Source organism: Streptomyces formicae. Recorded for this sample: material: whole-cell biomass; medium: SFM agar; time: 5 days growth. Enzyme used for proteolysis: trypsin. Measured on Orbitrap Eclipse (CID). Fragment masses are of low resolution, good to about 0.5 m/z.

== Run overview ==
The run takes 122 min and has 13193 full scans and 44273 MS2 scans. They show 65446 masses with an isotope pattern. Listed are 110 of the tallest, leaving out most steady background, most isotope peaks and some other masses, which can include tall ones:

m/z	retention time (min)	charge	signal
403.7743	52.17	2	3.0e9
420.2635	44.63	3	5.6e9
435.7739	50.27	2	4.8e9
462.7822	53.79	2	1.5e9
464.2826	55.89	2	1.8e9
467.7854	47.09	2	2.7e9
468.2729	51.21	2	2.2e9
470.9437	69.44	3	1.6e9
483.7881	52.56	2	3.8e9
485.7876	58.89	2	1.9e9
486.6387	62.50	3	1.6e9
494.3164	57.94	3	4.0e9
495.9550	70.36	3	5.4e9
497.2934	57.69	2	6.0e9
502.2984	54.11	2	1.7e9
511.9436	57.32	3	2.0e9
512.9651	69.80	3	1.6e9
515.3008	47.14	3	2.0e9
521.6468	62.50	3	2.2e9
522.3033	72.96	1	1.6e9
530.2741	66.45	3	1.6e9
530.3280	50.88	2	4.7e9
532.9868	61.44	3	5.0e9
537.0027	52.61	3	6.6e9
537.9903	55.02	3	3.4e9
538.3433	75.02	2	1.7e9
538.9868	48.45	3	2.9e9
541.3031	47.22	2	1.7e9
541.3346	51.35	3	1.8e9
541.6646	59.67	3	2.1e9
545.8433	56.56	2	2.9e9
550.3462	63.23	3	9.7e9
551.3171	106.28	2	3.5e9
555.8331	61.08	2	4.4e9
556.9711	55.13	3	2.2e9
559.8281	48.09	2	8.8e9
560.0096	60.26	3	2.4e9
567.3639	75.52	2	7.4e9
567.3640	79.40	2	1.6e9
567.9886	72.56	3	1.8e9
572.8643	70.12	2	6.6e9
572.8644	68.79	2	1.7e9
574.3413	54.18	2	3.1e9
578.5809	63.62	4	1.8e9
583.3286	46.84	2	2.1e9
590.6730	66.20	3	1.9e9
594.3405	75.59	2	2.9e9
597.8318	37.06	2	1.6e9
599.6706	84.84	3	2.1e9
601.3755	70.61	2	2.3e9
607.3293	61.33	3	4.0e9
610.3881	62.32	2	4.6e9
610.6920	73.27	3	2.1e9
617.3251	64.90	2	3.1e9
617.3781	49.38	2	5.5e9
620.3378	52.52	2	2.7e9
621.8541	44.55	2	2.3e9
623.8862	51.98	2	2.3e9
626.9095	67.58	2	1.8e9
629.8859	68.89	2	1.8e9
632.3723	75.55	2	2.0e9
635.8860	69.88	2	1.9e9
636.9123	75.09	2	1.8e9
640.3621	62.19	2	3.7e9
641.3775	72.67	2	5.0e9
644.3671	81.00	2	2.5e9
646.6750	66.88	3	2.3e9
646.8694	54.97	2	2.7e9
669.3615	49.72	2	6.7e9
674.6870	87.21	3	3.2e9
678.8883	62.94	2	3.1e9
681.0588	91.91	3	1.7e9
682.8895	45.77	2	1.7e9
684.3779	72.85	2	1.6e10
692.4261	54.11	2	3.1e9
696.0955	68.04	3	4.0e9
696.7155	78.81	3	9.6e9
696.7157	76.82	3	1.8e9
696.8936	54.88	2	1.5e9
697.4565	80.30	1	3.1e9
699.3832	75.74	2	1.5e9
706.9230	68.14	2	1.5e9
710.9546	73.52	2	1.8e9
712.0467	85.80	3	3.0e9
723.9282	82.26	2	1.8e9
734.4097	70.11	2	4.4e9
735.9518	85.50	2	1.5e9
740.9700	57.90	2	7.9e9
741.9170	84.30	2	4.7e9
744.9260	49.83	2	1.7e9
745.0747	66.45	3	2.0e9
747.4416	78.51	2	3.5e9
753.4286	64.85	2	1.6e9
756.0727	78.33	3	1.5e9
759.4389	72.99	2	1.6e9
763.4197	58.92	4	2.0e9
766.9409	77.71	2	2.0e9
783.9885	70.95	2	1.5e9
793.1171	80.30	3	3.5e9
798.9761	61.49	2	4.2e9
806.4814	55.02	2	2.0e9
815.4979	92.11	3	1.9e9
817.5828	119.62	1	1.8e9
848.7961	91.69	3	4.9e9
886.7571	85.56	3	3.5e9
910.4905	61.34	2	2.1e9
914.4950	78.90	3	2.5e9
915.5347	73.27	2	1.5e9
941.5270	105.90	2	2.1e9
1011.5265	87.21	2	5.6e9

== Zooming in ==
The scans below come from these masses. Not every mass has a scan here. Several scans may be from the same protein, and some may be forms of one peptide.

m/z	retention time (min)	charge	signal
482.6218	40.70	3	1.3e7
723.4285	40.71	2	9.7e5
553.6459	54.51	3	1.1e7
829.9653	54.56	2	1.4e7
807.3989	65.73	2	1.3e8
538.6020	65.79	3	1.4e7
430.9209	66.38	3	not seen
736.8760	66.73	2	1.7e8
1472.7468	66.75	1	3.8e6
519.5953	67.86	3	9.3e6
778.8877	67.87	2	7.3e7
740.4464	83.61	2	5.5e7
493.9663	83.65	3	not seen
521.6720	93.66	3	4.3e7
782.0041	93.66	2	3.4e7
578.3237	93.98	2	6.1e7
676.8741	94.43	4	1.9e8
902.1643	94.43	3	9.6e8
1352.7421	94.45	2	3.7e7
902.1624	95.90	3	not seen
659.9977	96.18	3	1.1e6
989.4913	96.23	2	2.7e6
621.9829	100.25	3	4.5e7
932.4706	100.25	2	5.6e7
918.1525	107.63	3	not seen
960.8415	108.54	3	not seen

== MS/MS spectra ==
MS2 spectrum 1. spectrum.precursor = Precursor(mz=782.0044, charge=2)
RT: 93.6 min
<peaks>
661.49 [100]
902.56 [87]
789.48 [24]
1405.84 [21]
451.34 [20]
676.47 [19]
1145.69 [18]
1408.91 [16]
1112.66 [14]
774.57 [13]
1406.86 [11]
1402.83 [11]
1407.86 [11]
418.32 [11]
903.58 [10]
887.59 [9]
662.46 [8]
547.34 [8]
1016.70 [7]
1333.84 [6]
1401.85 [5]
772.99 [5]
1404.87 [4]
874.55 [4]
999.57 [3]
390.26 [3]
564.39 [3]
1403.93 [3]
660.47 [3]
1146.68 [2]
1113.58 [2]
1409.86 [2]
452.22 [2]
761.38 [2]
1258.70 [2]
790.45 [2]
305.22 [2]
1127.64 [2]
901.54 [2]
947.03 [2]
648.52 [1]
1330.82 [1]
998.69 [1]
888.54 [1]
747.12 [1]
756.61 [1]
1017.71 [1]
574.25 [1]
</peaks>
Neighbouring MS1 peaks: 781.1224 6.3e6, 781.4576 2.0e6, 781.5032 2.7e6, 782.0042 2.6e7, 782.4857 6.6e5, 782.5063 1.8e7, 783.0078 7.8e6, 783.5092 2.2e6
Proposed sequence: (+304.21)-IEELLPIK(+304.21), confident
What each peak is:
mz,ion
661.49,y3
902.56,b5
789.48,b4
451.34,y1
676.47,b3
1145.69,y7
1112.66,b7
774.57,y4
418.32,b1
903.58,b5+i
887.59,y5
662.46,y3+i
547.34,b2
1016.70,y6
772.99,precursor-18^2
874.55,a5
999.57,b6
390.26,a1
564.39,y2
1146.68,y7+i
1113.58,b7+i
452.22,y1+i
790.45,b4+i
998.69,y6-18
888.54,y5+i
1017.71,y6+i

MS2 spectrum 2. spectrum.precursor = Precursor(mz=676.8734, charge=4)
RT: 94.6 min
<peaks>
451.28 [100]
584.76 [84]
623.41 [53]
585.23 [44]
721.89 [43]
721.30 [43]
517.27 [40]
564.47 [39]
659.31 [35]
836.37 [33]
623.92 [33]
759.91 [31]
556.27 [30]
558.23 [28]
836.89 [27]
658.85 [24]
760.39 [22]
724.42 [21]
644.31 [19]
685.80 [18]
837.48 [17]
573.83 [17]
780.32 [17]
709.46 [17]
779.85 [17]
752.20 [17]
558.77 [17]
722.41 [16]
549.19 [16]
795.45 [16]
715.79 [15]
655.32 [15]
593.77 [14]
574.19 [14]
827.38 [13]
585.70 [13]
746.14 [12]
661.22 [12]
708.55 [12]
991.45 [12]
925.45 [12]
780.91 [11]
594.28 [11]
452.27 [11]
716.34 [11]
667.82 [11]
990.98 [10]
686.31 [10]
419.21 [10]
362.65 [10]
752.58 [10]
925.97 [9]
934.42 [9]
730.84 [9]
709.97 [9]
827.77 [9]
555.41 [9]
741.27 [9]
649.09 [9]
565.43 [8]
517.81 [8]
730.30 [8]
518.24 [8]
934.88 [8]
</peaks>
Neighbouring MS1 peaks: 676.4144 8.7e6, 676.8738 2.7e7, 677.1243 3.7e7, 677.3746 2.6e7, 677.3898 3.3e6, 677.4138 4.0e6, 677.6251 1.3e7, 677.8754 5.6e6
Proposed sequence: (+304.21)-SDAYTGDTATTAVLPVLC(+57.02)LK(+304.21), confident
What each peak is:
mz,ion
451.28,y1
623.41,y8^2
721.30,b12-18^2
517.27,y6^2
564.47,y2
836.37,b14^2
759.91,y11^2
724.42,y3
644.31,b10^2
709.46,y10^2
779.85,b13^2
795.45,y12^2
452.27,y1+i
990.98,b17^2
934.42,b16^2
741.27,b4
565.43,y2+i
730.30,b12^2

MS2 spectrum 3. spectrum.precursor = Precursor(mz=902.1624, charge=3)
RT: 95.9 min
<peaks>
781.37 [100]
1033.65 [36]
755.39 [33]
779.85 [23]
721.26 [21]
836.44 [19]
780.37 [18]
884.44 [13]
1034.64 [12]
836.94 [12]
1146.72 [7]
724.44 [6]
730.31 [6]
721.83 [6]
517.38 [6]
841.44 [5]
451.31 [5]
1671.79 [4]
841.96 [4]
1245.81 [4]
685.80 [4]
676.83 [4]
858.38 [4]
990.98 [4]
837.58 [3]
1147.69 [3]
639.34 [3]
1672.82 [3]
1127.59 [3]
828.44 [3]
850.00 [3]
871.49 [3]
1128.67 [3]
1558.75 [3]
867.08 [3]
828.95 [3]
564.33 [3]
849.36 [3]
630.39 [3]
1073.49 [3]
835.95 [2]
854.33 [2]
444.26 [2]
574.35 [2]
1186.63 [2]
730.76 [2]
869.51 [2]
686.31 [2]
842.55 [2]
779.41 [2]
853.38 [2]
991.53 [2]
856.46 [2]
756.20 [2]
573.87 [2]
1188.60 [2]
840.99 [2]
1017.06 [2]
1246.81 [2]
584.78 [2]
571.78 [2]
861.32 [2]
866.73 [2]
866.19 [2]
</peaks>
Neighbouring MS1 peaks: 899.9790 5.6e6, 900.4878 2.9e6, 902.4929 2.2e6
The same neutral mass as scan 2, at another charge. Shared peaks include that scan's b12^2, b13^2, b14^2, b17^2, y1, y2, y3 and y6^2.
Proposed sequence: (+304.21)-SDAYTGDTATTAVLPVLC(+57.02)LK(+304.21), probable
What each peak is:
mz,ion
1033.65,y6
779.85,b13^2
721.26,b12-18^2
836.44,b14^2
1034.64,y6+i
1146.72,y7
724.44,y3
730.31,b12^2
517.38,y6^2
451.31,y1
1671.79,b14
1245.81,y8
685.80,b11-18^2
990.98,b17^2
1147.69,y7+i
1672.82,b14+i
1127.59,b19^2
871.49,a6
1558.75,b13
564.33,y2
1186.63,b9
1246.81,y8+i

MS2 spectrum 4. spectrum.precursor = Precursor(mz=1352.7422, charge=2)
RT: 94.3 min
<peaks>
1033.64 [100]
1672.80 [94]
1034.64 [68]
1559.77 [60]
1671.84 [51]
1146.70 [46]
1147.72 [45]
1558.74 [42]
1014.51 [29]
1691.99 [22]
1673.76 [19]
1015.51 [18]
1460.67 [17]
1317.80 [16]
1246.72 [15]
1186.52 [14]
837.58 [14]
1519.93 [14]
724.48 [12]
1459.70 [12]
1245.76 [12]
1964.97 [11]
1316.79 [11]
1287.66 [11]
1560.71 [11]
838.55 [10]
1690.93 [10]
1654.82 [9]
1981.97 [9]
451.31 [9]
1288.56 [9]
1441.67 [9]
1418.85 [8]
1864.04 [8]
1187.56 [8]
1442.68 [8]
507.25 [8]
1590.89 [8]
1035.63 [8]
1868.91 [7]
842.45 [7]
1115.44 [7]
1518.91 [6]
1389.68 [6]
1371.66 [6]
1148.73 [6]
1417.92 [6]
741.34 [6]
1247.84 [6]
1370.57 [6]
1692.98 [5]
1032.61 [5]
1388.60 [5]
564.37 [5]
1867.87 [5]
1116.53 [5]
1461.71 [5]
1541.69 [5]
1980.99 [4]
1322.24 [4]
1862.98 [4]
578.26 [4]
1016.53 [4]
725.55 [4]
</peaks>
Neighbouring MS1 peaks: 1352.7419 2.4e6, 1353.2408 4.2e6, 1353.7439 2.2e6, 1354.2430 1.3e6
The same neutral mass as scan 3, at another charge, but 2 min earlier. Shared peaks include scan 3's b13, b14, y1, y2, y3, y6, y7 and y8.
Proposed sequence: (+304.21)-SDAYTGDTATTAVLPVLC(+57.02)LK(+304.21), confident
What each peak is:
mz,ion
1033.64,y6
1034.64,y6+i
1671.84,b14
1146.70,y7
1558.74,b13
1014.51,b7
1015.51,b7+i
1186.52,b9
837.58,y4
724.48,y3
1459.70,b12
1245.76,y8
1316.79,y9
1287.66,b10
1690.93,y13
1654.82,b14-17
451.31,y1
1288.56,b10+i
1441.67,b12-18
1187.56,b9+i
507.25,b2
1868.91,b16+i
842.45,b5
1115.44,b8
1518.91,y11
1371.66,b11-17
1417.92,y10
741.34,b4
1370.57,b11-18
1388.60,b11
564.37,y2
1867.87,b16
1116.53,b8+i
1541.69,b13-17
1980.99,b17
1862.98,y15
578.26,b3
725.55,y3+i

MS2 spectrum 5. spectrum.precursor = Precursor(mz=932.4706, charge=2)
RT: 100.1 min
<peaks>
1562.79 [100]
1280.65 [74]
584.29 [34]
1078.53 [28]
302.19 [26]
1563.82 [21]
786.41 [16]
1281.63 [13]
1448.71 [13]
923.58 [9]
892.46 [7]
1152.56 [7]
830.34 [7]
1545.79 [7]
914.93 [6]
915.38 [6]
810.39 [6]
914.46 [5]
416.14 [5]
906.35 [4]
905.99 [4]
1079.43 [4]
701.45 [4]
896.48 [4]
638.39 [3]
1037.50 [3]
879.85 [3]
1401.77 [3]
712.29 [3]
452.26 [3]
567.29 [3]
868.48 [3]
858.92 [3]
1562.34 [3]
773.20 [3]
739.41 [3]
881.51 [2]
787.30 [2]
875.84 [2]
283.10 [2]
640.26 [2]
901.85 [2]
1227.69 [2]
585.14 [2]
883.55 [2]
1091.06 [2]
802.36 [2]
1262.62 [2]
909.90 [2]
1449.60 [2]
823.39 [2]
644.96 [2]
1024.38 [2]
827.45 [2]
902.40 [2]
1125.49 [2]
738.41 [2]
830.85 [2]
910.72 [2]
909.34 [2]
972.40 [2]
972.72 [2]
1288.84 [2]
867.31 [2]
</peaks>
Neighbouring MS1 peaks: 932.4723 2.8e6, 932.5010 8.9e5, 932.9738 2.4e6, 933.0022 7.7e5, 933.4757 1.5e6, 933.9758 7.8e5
Proposed sequence: (+304.21)-FWTAINDQPANPW, confident
What each peak is:
mz,ion
1562.79,b11
1280.65,b8
584.29,y5
302.19,y2
1563.82,b11+i
1281.63,b8+i
1448.71,b10
1152.56,b7
1545.79,b11-17
416.14,y3
638.39,b2
712.29,y6
452.26,b1
567.29,y5-17
739.41,b3
585.14,y5+i
1262.62,b8-18
1449.60,b10+i

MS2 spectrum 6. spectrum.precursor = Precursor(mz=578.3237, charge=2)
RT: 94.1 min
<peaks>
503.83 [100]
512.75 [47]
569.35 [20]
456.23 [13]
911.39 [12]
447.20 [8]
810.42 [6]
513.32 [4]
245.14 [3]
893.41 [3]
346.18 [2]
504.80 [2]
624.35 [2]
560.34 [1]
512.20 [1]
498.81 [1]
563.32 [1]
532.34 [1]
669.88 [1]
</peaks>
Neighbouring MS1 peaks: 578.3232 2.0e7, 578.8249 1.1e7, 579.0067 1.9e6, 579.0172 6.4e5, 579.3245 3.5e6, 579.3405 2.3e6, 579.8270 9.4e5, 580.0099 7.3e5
Proposed sequence: (+304.21)-AM(+15.99)TWTLL, confident
What each peak is:
mz,ion
569.35,precursor-18^2
911.39,b5
810.42,b4
245.14,y2
893.41,b5-18
346.18,y3
624.35,b3

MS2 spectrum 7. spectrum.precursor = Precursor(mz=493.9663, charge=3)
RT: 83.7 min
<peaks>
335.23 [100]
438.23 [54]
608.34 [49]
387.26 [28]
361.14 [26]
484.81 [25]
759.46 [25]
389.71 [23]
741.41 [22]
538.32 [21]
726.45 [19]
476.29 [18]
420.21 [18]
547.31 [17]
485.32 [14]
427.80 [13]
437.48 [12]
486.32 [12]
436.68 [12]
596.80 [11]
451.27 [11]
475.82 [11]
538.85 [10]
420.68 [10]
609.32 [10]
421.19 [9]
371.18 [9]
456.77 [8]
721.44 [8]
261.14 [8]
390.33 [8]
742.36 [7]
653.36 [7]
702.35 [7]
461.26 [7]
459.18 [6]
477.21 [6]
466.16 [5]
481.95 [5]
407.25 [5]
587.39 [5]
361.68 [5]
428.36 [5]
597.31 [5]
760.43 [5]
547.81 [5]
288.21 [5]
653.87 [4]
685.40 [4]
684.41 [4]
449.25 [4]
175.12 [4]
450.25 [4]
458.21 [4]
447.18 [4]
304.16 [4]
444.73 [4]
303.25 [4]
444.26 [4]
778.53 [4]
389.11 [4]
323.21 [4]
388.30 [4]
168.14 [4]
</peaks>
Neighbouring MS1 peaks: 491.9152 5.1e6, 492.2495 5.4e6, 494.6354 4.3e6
Proposed sequence: (+304.21)-GVFIGDTVVLR, confident
What each peak is:
mz,ion
438.23,b6-18^2
608.34,b3
387.26,y3
759.46,y7
389.71,b5^2
538.32,b8-18^2
547.31,b8^2
436.68,y8^2
596.80,b9^2
609.32,b3+i
721.44,b4
702.35,y6
461.26,b2
587.39,y5
288.21,y2
175.12,y1
778.53,b5
388.30,y3+i

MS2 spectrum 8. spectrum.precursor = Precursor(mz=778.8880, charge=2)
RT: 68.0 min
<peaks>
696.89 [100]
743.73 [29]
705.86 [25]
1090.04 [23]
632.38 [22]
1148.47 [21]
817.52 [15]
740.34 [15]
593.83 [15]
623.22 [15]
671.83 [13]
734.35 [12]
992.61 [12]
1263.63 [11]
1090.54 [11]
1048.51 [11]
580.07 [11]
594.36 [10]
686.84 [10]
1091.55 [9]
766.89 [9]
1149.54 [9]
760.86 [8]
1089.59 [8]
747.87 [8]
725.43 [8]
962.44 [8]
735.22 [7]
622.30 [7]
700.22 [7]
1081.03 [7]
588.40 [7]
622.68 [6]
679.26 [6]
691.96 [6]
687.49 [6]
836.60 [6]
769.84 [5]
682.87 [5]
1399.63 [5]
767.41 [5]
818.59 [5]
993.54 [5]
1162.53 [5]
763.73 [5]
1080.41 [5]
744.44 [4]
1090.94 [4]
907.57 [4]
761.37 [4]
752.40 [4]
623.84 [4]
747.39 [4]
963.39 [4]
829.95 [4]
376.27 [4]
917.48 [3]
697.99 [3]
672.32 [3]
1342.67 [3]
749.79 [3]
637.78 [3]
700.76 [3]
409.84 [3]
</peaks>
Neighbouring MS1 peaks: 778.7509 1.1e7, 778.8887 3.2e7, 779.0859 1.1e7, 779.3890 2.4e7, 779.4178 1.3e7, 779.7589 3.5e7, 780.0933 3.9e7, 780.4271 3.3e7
Proposed sequence: (+304.21)-AVADGVC(+57.02)ANTFGA, probable
What each peak is:
mz,ion
817.52,b6
740.34,y7
1263.63,b10
1048.51,b8
769.84,precursor-18^2
818.59,b6+i
1162.53,b9
376.27,b1

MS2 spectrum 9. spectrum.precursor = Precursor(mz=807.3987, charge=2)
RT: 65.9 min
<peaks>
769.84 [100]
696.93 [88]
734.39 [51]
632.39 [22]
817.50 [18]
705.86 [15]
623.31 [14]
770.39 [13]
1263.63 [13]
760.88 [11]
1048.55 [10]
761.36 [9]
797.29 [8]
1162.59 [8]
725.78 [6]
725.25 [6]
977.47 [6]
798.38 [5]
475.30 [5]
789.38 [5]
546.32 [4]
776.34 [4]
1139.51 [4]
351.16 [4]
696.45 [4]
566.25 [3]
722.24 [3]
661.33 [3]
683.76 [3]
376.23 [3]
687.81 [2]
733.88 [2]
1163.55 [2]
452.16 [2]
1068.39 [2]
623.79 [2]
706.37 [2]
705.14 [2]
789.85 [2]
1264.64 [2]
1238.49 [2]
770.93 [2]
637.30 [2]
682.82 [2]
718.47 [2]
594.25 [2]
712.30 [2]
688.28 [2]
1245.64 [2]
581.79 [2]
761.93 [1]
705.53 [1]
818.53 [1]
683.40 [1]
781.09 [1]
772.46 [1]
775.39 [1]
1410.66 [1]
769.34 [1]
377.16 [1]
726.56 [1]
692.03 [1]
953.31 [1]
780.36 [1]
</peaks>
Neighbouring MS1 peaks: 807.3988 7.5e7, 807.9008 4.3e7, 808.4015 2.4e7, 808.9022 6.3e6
Relative to scan 8, this peptide measures about 57.02 Da heavier. Recurring here: scan 8's b1, b6, b8, b9 and b10. Shifted by that mass: that scan's y7 to 797.29 (y8 here).
Proposed sequence: (+304.21)-AVADGVC(+57.02)ANTFGAG, confident
What each peak is:
mz,ion
817.50,b6
1263.63,b10
1048.55,b8
797.29,y8
1162.59,b9
977.47,b7
475.30,b2
789.38,a6
546.32,b3
1139.51,y12
351.16,y4
566.25,y6
661.33,b4
376.23,b1
1163.55,b9+i
1264.64,b10+i
818.53,b6+i

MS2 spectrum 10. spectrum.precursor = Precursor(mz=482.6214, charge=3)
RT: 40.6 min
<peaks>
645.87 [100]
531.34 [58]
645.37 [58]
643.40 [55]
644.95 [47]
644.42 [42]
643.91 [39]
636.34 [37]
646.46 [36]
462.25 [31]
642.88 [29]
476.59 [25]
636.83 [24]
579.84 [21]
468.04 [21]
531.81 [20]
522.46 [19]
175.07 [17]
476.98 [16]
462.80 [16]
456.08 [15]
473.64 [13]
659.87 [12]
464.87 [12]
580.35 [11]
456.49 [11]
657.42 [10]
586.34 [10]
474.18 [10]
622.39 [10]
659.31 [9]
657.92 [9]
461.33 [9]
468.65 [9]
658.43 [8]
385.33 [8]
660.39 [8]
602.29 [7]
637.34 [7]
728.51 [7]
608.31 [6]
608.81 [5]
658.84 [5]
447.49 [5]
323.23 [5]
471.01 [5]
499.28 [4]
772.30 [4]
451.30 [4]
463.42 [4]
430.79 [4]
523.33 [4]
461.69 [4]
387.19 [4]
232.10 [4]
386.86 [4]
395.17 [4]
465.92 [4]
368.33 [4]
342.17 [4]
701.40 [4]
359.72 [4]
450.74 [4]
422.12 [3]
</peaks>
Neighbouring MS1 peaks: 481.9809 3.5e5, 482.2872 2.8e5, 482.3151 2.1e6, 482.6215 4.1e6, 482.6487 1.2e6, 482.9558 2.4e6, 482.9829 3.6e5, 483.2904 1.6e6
Proposed sequence: (+304.21)-RGTVAASNPIR, confident
What each peak is:
mz,ion
531.34,b8^2
636.34,b10^2
579.84,b9^2
522.46,b8-18^2
175.07,y1
476.98,precursor-18^3
464.87,y9^2
657.42,y6
586.34,y5
474.18,b7^2
461.33,b1
385.33,y3
728.51,y7
499.28,y4
430.79,b6^2
701.40,b4-17

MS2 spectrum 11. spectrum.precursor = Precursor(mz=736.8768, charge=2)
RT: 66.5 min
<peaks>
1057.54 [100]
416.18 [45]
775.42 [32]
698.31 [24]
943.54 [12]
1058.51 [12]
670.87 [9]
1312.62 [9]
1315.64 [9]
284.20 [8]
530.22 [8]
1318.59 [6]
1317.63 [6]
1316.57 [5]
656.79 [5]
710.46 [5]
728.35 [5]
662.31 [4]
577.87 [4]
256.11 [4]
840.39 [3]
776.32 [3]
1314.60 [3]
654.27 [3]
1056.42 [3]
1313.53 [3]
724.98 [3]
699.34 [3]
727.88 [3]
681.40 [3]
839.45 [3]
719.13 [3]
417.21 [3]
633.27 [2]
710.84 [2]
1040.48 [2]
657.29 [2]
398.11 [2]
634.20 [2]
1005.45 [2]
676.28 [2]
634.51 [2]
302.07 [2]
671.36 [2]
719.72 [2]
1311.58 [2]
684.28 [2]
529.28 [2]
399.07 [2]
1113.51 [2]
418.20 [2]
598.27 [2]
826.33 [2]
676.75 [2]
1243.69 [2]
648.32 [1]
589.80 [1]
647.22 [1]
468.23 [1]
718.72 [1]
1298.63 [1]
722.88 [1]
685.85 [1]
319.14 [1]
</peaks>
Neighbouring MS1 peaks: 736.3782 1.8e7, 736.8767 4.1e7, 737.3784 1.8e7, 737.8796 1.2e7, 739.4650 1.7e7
Proposed sequence: (+304.21)-INDQPANPWN, confident
What each peak is:
mz,ion
1057.54,b7
416.18,y3
775.42,b4
698.31,y6
943.54,b6
1058.51,b7+i
1312.62,a9
530.22,y4
776.32,b4+i
699.34,y6+i
727.88,precursor-18^2
417.21,y3+i
1040.48,b7-17
398.11,y3-18
319.14,y2

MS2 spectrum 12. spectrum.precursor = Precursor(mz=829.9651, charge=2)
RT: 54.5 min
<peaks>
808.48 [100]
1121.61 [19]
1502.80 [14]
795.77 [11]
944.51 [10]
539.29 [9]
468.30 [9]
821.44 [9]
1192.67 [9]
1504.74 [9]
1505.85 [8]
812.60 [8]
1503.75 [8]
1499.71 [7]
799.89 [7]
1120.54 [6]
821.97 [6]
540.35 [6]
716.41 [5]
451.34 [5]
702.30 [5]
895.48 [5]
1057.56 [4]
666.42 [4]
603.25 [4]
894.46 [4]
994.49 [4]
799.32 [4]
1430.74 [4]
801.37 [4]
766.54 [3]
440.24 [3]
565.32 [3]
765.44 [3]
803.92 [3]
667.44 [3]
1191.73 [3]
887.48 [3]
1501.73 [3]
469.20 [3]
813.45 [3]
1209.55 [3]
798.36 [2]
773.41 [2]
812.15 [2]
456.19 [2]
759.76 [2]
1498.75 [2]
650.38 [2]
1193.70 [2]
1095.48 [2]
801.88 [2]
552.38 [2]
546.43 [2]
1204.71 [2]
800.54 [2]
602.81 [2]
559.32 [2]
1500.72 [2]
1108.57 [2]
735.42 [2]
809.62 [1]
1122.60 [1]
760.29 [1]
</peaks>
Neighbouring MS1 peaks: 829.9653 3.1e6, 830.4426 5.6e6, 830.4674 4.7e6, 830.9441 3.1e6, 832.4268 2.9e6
Proposed sequence: (+304.21)-YAPEEVNTK(+304.21), probable
What each peak is:
mz,ion
539.29,b2
468.30,b1
1120.54,y7
451.34,y1
666.42,y3
440.24,a1
469.20,b1+i
552.38,y2

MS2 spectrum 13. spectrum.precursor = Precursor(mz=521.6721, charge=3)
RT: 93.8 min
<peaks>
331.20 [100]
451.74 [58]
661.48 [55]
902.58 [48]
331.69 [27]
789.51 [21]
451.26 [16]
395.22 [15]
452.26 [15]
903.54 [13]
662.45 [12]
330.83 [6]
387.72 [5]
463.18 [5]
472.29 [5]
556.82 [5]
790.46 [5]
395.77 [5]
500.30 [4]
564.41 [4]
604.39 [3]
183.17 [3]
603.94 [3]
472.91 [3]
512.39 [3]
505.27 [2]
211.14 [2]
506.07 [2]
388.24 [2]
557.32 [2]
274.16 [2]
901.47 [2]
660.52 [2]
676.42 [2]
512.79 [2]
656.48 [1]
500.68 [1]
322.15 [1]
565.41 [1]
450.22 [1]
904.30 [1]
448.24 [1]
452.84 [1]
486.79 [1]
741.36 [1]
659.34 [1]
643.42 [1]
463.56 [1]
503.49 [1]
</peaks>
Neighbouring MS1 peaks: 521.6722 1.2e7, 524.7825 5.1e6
Same neutral mass as scan 1, at another charge and at about the same time. Shared peaks include that scan's b4, b5, y1, y2 and y3.
Proposed sequence: (+304.21)-IEELLPIK(+304.21), confident
What each peak is:
mz,ion
331.20,y3^2
451.74,b5^2
661.48,y3
902.58,b5
789.51,b4
451.26,y1
395.22,b4^2
903.54,b5+i
662.45,y3+i
387.72,y4^2
556.82,b7^2
790.46,b4+i
564.41,y2
565.41,y2+i

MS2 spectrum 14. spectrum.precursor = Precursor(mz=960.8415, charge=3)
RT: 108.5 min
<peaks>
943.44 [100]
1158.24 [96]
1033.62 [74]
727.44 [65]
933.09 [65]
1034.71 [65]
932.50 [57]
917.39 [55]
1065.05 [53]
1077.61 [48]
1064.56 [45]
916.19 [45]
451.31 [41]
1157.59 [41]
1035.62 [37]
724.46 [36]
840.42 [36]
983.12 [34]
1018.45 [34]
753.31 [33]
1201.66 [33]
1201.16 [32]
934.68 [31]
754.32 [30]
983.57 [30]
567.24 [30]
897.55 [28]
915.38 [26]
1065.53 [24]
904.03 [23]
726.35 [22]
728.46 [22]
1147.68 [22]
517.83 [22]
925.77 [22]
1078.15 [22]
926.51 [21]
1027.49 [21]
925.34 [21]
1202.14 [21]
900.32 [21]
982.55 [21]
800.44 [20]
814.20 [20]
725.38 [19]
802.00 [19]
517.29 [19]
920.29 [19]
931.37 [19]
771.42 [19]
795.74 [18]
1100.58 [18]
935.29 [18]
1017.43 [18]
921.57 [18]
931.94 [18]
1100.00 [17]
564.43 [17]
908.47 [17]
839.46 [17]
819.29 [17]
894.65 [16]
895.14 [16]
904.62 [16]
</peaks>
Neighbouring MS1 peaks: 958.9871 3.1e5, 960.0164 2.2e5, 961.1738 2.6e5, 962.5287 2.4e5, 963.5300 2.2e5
Compared with scan 4, the neutral mass is about 176.03 Da heavier. Shared peaks include that scan's y1, y2, y3 and y6. Shifted by that mass: that scan's b4 to 917.39 (b10 here), b5 to 1018.45 (b11 here).
Proposed sequence: VGGGPLSDAYTGDTATTAVLPVLC(+57.02)LK(+304.21), likely
What each peak is:
mz,ion
1033.62,y6
932.50,y15^2
917.39,b10
1064.56,y17^2
451.31,y1
1157.59,y19^2
724.46,y3
1018.45,b11
915.38,b20-18^2
726.35,a9
982.55,y16^2
725.38,y3+i
517.29,y6^2
564.43,y2
894.65,y14-18^2

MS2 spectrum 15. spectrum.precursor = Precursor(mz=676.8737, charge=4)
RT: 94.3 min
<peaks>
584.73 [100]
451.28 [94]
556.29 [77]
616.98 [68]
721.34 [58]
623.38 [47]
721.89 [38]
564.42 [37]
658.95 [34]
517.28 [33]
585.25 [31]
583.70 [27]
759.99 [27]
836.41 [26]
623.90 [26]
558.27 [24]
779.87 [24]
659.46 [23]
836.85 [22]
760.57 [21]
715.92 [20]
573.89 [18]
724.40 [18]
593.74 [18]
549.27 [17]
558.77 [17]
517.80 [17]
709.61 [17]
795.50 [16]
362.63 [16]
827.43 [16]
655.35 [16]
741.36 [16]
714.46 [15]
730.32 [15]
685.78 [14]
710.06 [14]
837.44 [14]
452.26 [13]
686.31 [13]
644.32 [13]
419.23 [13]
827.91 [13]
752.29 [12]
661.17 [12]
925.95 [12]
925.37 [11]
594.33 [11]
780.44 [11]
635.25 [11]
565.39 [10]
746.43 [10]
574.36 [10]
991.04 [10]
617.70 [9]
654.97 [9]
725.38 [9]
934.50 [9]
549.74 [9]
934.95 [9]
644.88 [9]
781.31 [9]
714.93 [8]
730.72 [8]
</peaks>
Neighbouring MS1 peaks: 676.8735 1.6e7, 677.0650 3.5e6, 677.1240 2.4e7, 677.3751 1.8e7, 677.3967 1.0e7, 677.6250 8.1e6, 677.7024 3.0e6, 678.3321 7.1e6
The same neutral mass as scan 3, at another charge, but 2 min earlier. The peaks in common include that scan's b12^2, b13^2, b14^2, b17^2, y1, y2, y3 and y6^2.
Proposed sequence: (+304.21)-SDAYTGDTATTAVLPVLC(+57.02)LK(+304.21), confident
What each peak is:
mz,ion
451.28,y1
721.34,b12-18^2
623.38,y8^2
564.42,y2
658.95,y9^2
517.28,y6^2
759.99,y11^2
836.41,b14^2
779.87,b13^2
724.40,y3
709.61,y10^2
795.50,y12^2
741.36,b4
730.32,b12^2
452.26,y1+i
644.32,b10^2
565.39,y2+i
991.04,b17^2
725.38,y3+i
934.50,b16^2

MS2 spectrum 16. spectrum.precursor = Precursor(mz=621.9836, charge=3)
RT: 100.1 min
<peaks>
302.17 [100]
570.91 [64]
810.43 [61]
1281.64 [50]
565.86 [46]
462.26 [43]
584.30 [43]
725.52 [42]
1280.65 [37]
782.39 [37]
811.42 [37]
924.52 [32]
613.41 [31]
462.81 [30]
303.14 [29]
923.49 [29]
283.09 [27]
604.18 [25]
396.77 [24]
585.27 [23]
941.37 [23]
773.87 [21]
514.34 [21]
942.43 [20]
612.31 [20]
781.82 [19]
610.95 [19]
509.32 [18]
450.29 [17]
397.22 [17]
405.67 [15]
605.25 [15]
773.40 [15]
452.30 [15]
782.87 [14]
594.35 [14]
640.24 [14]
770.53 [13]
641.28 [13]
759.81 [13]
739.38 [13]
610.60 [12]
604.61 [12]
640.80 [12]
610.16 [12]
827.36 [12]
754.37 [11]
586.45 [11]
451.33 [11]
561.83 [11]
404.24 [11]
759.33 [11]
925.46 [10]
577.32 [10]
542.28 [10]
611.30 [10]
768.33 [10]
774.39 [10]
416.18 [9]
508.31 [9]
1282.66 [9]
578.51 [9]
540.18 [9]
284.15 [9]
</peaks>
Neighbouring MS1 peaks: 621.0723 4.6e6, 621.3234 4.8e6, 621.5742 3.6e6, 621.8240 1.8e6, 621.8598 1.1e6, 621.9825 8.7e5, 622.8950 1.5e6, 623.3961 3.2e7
Same neutral mass as scan 5, at another charge and at about the same time. Shared peaks include that scan's b1, b3, b8, y2, y3 and y5.
Proposed sequence: (+304.21)-FWTAINDQPANPW, confident
What each peak is:
mz,ion
302.17,y2
810.43,b4
462.26,b5^2 or y8-18^2
584.30,y5
1280.65,b8
782.39,b11^2
811.42,b4+i
923.49,b5
941.37,y8
452.30,b1
739.38,b3
640.80,b8^2
827.36,y7
416.18,y3

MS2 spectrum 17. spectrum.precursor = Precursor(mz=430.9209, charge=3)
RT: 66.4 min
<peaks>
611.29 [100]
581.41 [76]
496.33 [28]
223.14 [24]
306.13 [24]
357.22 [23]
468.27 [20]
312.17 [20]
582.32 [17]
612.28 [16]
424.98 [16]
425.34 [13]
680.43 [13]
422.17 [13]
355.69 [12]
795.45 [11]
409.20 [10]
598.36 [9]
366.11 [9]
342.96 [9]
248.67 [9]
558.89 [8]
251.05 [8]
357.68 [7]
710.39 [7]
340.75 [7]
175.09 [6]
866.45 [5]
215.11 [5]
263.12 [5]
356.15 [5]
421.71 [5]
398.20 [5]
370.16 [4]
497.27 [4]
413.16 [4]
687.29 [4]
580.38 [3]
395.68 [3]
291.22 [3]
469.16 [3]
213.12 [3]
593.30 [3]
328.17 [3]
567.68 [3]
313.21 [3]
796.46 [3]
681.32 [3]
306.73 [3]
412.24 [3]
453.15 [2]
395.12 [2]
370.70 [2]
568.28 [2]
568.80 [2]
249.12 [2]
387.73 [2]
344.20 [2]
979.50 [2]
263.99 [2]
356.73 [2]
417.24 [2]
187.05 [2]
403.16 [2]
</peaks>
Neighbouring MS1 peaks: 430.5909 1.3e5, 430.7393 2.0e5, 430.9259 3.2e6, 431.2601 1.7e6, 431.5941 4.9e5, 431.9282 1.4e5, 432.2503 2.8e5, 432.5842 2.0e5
Proposed sequence: (+304.21)-YLVDALHR, confident
What each peak is:
mz,ion
611.29,y5
581.41,b2
496.33,y4
306.13,y5^2
468.27,b1
312.17,y2
582.32,b2+i
612.28,y5+i
425.34,y3
680.43,b3
355.69,y6^2
795.45,b4
248.67,y4^2
558.89,b7^2
710.39,y6
175.09,y1
866.45,b5
398.20,b4^2
497.27,y4+i
469.16,b1+i
213.12,y3^2
593.30,y5-18
796.46,b4+i
681.32,b3+i
412.24,y7^2
979.50,b6

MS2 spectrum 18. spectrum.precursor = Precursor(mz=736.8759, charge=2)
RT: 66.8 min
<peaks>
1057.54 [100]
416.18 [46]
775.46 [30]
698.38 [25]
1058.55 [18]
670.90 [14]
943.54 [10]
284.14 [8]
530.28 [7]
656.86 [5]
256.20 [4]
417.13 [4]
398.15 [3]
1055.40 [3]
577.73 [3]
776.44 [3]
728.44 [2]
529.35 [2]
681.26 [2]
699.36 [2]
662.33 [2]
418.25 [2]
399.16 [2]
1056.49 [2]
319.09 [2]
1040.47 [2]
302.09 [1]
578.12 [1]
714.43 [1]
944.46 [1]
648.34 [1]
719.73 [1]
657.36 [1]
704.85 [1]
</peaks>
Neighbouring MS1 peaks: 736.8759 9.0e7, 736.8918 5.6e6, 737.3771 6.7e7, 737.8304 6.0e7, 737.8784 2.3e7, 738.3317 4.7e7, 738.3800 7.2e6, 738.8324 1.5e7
Same precursor as scan 11 and at about the same time. Recurring here: scan 11's b4, b6, b7, y2, y3, y4 and y6.
Proposed sequence: (+304.21)-INDQPANPWN, confident
What each peak is:
mz,ion
1057.54,b7
416.18,y3
775.46,b4
698.38,y6
1058.55,b7+i
943.54,b6
530.28,y4
417.13,y3+i
398.15,y3-18
1055.40,y9
776.44,b4+i
681.26,y6-17
699.36,y6+i
1056.49,y9+i
319.09,y2
944.46,b6+i

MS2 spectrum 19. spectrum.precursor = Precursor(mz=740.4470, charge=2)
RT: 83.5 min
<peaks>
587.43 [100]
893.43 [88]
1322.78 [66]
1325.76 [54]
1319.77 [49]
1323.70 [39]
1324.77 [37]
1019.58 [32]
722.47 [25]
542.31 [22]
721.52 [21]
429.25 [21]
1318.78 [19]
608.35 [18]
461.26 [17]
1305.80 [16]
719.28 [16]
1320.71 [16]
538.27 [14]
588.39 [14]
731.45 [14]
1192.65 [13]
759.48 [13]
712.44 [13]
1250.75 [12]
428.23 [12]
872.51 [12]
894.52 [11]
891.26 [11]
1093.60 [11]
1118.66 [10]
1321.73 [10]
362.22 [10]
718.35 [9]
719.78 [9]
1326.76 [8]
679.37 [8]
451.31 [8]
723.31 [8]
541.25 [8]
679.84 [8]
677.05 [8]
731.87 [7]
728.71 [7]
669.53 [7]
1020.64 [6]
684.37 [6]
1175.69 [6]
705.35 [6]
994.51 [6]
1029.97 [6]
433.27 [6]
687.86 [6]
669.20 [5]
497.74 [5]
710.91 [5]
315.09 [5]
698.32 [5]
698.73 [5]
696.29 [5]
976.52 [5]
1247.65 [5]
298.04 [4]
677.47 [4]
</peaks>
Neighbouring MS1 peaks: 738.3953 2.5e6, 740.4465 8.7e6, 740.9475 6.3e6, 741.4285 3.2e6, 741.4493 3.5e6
The same neutral mass as scan 7, at another charge and at about the same time. Shared peaks include scan 7's b2, b3, b4, y5 and y7.
Proposed sequence: (+304.21)-GVFIGDTVVLR, confident
What each peak is:
mz,ion
587.43,y5
893.43,b6
1019.58,y9
721.52,b4
608.35,b3
461.26,b2
1305.80,b10
588.39,y5+i
731.45,precursor-18^2
1192.65,b9
759.48,y7
872.51,y8
894.52,b6+i
1093.60,b8
1118.66,y10
362.22,b1
1020.64,y9+i
684.37,y6-18
1175.69,b9-17
994.51,b7
433.27,a2
976.52,b7-18

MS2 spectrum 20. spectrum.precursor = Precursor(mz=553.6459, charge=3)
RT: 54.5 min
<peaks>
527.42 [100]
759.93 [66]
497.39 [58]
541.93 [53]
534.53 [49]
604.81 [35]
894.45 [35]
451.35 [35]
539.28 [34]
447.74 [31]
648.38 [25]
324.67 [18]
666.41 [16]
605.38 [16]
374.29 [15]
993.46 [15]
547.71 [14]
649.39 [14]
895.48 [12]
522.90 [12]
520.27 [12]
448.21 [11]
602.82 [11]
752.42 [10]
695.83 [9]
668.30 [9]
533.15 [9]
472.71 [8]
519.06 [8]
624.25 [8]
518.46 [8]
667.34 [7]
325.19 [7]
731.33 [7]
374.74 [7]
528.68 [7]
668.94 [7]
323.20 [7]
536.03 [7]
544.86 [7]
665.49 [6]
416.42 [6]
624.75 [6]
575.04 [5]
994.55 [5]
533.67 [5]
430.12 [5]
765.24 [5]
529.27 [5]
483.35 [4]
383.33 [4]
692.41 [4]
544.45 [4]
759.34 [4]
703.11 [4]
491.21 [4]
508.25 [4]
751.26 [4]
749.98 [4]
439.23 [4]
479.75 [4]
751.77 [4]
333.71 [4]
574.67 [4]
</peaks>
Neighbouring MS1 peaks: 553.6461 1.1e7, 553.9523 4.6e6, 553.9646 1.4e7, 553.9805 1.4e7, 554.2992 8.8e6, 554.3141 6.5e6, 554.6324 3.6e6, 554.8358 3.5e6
Same neutral mass as scan 12, at another charge and at about the same time. The peaks in common include that scan's b2, y1 and y3.
Proposed sequence: (+304.21)-YAPEEVNTK(+304.21), confident
What each peak is:
mz,ion
497.39,b6^2
604.81,b8^2
894.45,b5 or y5
451.35,y1
539.28,b2
447.74,y5^2 or b5^2
648.38,y3-18
666.41,y3
374.29,b4-18^2 or y4-18^2
993.46,b6
547.71,precursor-18^3
667.34,y3+i
994.55,b6+i
333.71,y3^2

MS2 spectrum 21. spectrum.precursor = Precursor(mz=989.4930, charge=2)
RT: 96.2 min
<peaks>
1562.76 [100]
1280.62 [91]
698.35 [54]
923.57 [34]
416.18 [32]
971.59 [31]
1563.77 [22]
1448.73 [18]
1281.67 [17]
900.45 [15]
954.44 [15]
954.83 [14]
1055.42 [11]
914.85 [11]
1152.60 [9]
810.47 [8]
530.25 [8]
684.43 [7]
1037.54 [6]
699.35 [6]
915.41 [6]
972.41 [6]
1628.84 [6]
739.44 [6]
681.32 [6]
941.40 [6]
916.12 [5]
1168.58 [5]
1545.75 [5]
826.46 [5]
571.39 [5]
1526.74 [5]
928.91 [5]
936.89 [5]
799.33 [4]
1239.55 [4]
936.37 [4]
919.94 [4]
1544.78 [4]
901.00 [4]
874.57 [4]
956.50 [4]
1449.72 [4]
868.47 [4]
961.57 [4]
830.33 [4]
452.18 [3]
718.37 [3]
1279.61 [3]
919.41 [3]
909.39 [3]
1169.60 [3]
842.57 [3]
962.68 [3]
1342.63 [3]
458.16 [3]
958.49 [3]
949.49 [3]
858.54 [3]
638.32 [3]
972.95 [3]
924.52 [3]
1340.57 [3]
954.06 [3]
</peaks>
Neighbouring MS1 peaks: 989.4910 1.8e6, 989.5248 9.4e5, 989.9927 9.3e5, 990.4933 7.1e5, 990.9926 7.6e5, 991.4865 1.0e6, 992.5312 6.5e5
Relative to scan 16, this peptide measures about 114.04 Da heavier. Shared peaks include that scan's b1, b3, b4, b5 and b8. Moved by the same mass: that scan's y2 to 416.18 (y3 here), y3 to 530.25 (y4 here), y5 to 698.35 (y6 here), y7 to 941.40 (y8 here), y8 to 1055.42 (y9 here).
Proposed sequence: (+304.21)-FWTAINDQPANPWN, confident
What each peak is:
mz,ion
1562.76,b11
1280.62,b8
698.35,y6
923.57,b5
416.18,y3
1563.77,b11+i
1448.73,b10
1281.67,b8+i
1055.42,y9
1152.60,b7
810.47,b4
530.25,y4
1037.54,b6
699.35,y6+i
739.44,b3
681.32,y6-17
941.40,y8
1168.58,y10
1545.75,b11-17
826.46,y7
1526.74,y13
1239.55,y11
1544.78,b11-18
1449.72,b10+i
452.18,b1
1169.60,y10+i
638.32,b2
924.52,b5+i
1340.57,y12

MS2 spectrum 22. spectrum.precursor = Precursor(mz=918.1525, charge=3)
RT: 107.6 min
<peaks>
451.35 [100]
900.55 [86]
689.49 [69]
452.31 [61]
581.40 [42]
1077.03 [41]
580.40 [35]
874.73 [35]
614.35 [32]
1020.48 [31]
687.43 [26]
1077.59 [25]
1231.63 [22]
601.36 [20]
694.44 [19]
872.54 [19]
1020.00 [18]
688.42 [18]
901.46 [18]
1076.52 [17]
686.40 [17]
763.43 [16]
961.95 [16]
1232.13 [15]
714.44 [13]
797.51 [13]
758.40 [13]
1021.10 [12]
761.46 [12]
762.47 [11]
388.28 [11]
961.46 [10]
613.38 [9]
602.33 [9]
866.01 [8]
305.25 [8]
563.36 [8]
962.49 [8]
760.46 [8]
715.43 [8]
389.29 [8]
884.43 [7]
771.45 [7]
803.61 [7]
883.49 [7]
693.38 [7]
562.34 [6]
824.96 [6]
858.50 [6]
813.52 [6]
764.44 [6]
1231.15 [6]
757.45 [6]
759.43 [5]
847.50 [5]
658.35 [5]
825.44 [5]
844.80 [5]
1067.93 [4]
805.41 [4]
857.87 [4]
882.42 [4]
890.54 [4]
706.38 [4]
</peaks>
Proposed sequence: (+304.21)-VGGGPLSDAYTGDTATTAVLPVLC(+57.02)L, possible
What each peak is:
mz,ion
1077.03,b20^2
1020.48,b19^2
1231.63,b23^2
601.36,y5
872.54,b7
714.44,y6
961.46,b18-18^2
602.33,y5+i
715.43,y6+i
824.96,b15-18^2
813.52,y7

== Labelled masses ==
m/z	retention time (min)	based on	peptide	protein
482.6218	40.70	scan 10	(+304.21)-RGTVAASNPIR	Flagellar hook-length control protein FliK (A0A291QM47)
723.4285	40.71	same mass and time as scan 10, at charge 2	(+304.21)-RGTVAASNPIR	Flagellar hook-length control protein FliK (A0A291QM47)
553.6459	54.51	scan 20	(+304.21)-YAPEEVNTK(+304.21)	ligA
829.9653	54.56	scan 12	(+304.21)-YAPEEVNTK(+304.21)	ligA
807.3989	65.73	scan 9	(+304.21)-AVADGVC(+57.02)ANTFGAG	Flagellar hook-length control protein FliK (A0A291QM47)
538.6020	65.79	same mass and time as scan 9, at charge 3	(+304.21)-AVADGVC(+57.02)ANTFGAG	Flagellar hook-length control protein FliK (A0A291QM47)
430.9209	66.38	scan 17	(+304.21)-YLVDALHR	glgB
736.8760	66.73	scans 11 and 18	(+304.21)-INDQPANPWN	Flagellar hook-length control protein FliK (A0A291QM47)
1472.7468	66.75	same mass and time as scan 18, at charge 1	(+304.21)-INDQPANPWN	Flagellar hook-length control protein FliK (A0A291QM47)
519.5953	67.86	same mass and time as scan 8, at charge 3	(+304.21)-AVADGVC(+57.02)ANTFGA	Flagellar hook-length control protein FliK (A0A291QM47)
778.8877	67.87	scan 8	(+304.21)-AVADGVC(+57.02)ANTFGA	Flagellar hook-length control protein FliK (A0A291QM47)
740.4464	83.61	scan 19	(+304.21)-GVFIGDTVVLR	ligA
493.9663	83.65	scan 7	(+304.21)-GVFIGDTVVLR	ligA
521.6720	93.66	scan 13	(+304.21)-IEELLPIK(+304.21)	ligA
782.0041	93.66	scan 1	(+304.21)-IEELLPIK(+304.21)	ligA
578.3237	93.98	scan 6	(+304.21)-AM(+15.99)TWTLL	Flagellar hook-length control protein FliK (A0A291QM47)
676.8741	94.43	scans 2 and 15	(+304.21)-SDAYTGDTATTAVLPVLC(+57.02)LK(+304.21)	Flagellar hook-length control protein FliK (A0A291QM47)
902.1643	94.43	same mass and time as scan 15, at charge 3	(+304.21)-SDAYTGDTATTAVLPVLC(+57.02)LK(+304.21)	Flagellar hook-length control protein FliK (A0A291QM47)
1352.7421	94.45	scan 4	(+304.21)-SDAYTGDTATTAVLPVLC(+57.02)LK(+304.21)	Flagellar hook-length control protein FliK (A0A291QM47)
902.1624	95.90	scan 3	(+304.21)-SDAYTGDTATTAVLPVLC(+57.02)LK(+304.21)	Flagellar hook-length control protein FliK (A0A291QM47)
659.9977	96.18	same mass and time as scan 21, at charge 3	(+304.21)-FWTAINDQPANPWN	Flagellar hook-length control protein FliK (A0A291QM47)
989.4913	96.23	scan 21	(+304.21)-FWTAINDQPANPWN	Flagellar hook-length control protein FliK (A0A291QM47)
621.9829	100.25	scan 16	(+304.21)-FWTAINDQPANPW	Flagellar hook-length control protein FliK (A0A291QM47)
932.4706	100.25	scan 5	(+304.21)-FWTAINDQPANPW	Flagellar hook-length control protein FliK (A0A291QM47)
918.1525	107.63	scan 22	(+304.21)-VGGGPLSDAYTGDTATTAVLPVLC(+57.02)L (uncertain)	Flagellar hook-length control protein FliK (A0A291QM47), if the peptide is right
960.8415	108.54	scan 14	VGGGPLSDAYTGDTATTAVLPVLC(+57.02)LK(+304.21) (uncertain)	Flagellar hook-length control protein FliK (A0A291QM47), if the peptide is right

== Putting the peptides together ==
- Scans 1, 7, 12, 13, 19 and 20: 3 peptides of DNA ligase (ligA, A0A291QFV7). These scans cover residues 322-330, 375-385 and 492-499 of its 727 residues.
- Scans 2, 3, 4, 5, 6, 8, 9, 10, 11, 15, 16, 18 and 21: 8 peptides of Flagellar hook-length control protein FliK (KY5_7610, A0A291QM47). These scans cover residues 38-44, 60-79, 99-109, 117-130 and 165-178 of its 178 residues. Scans 14 and 22 may belong here too.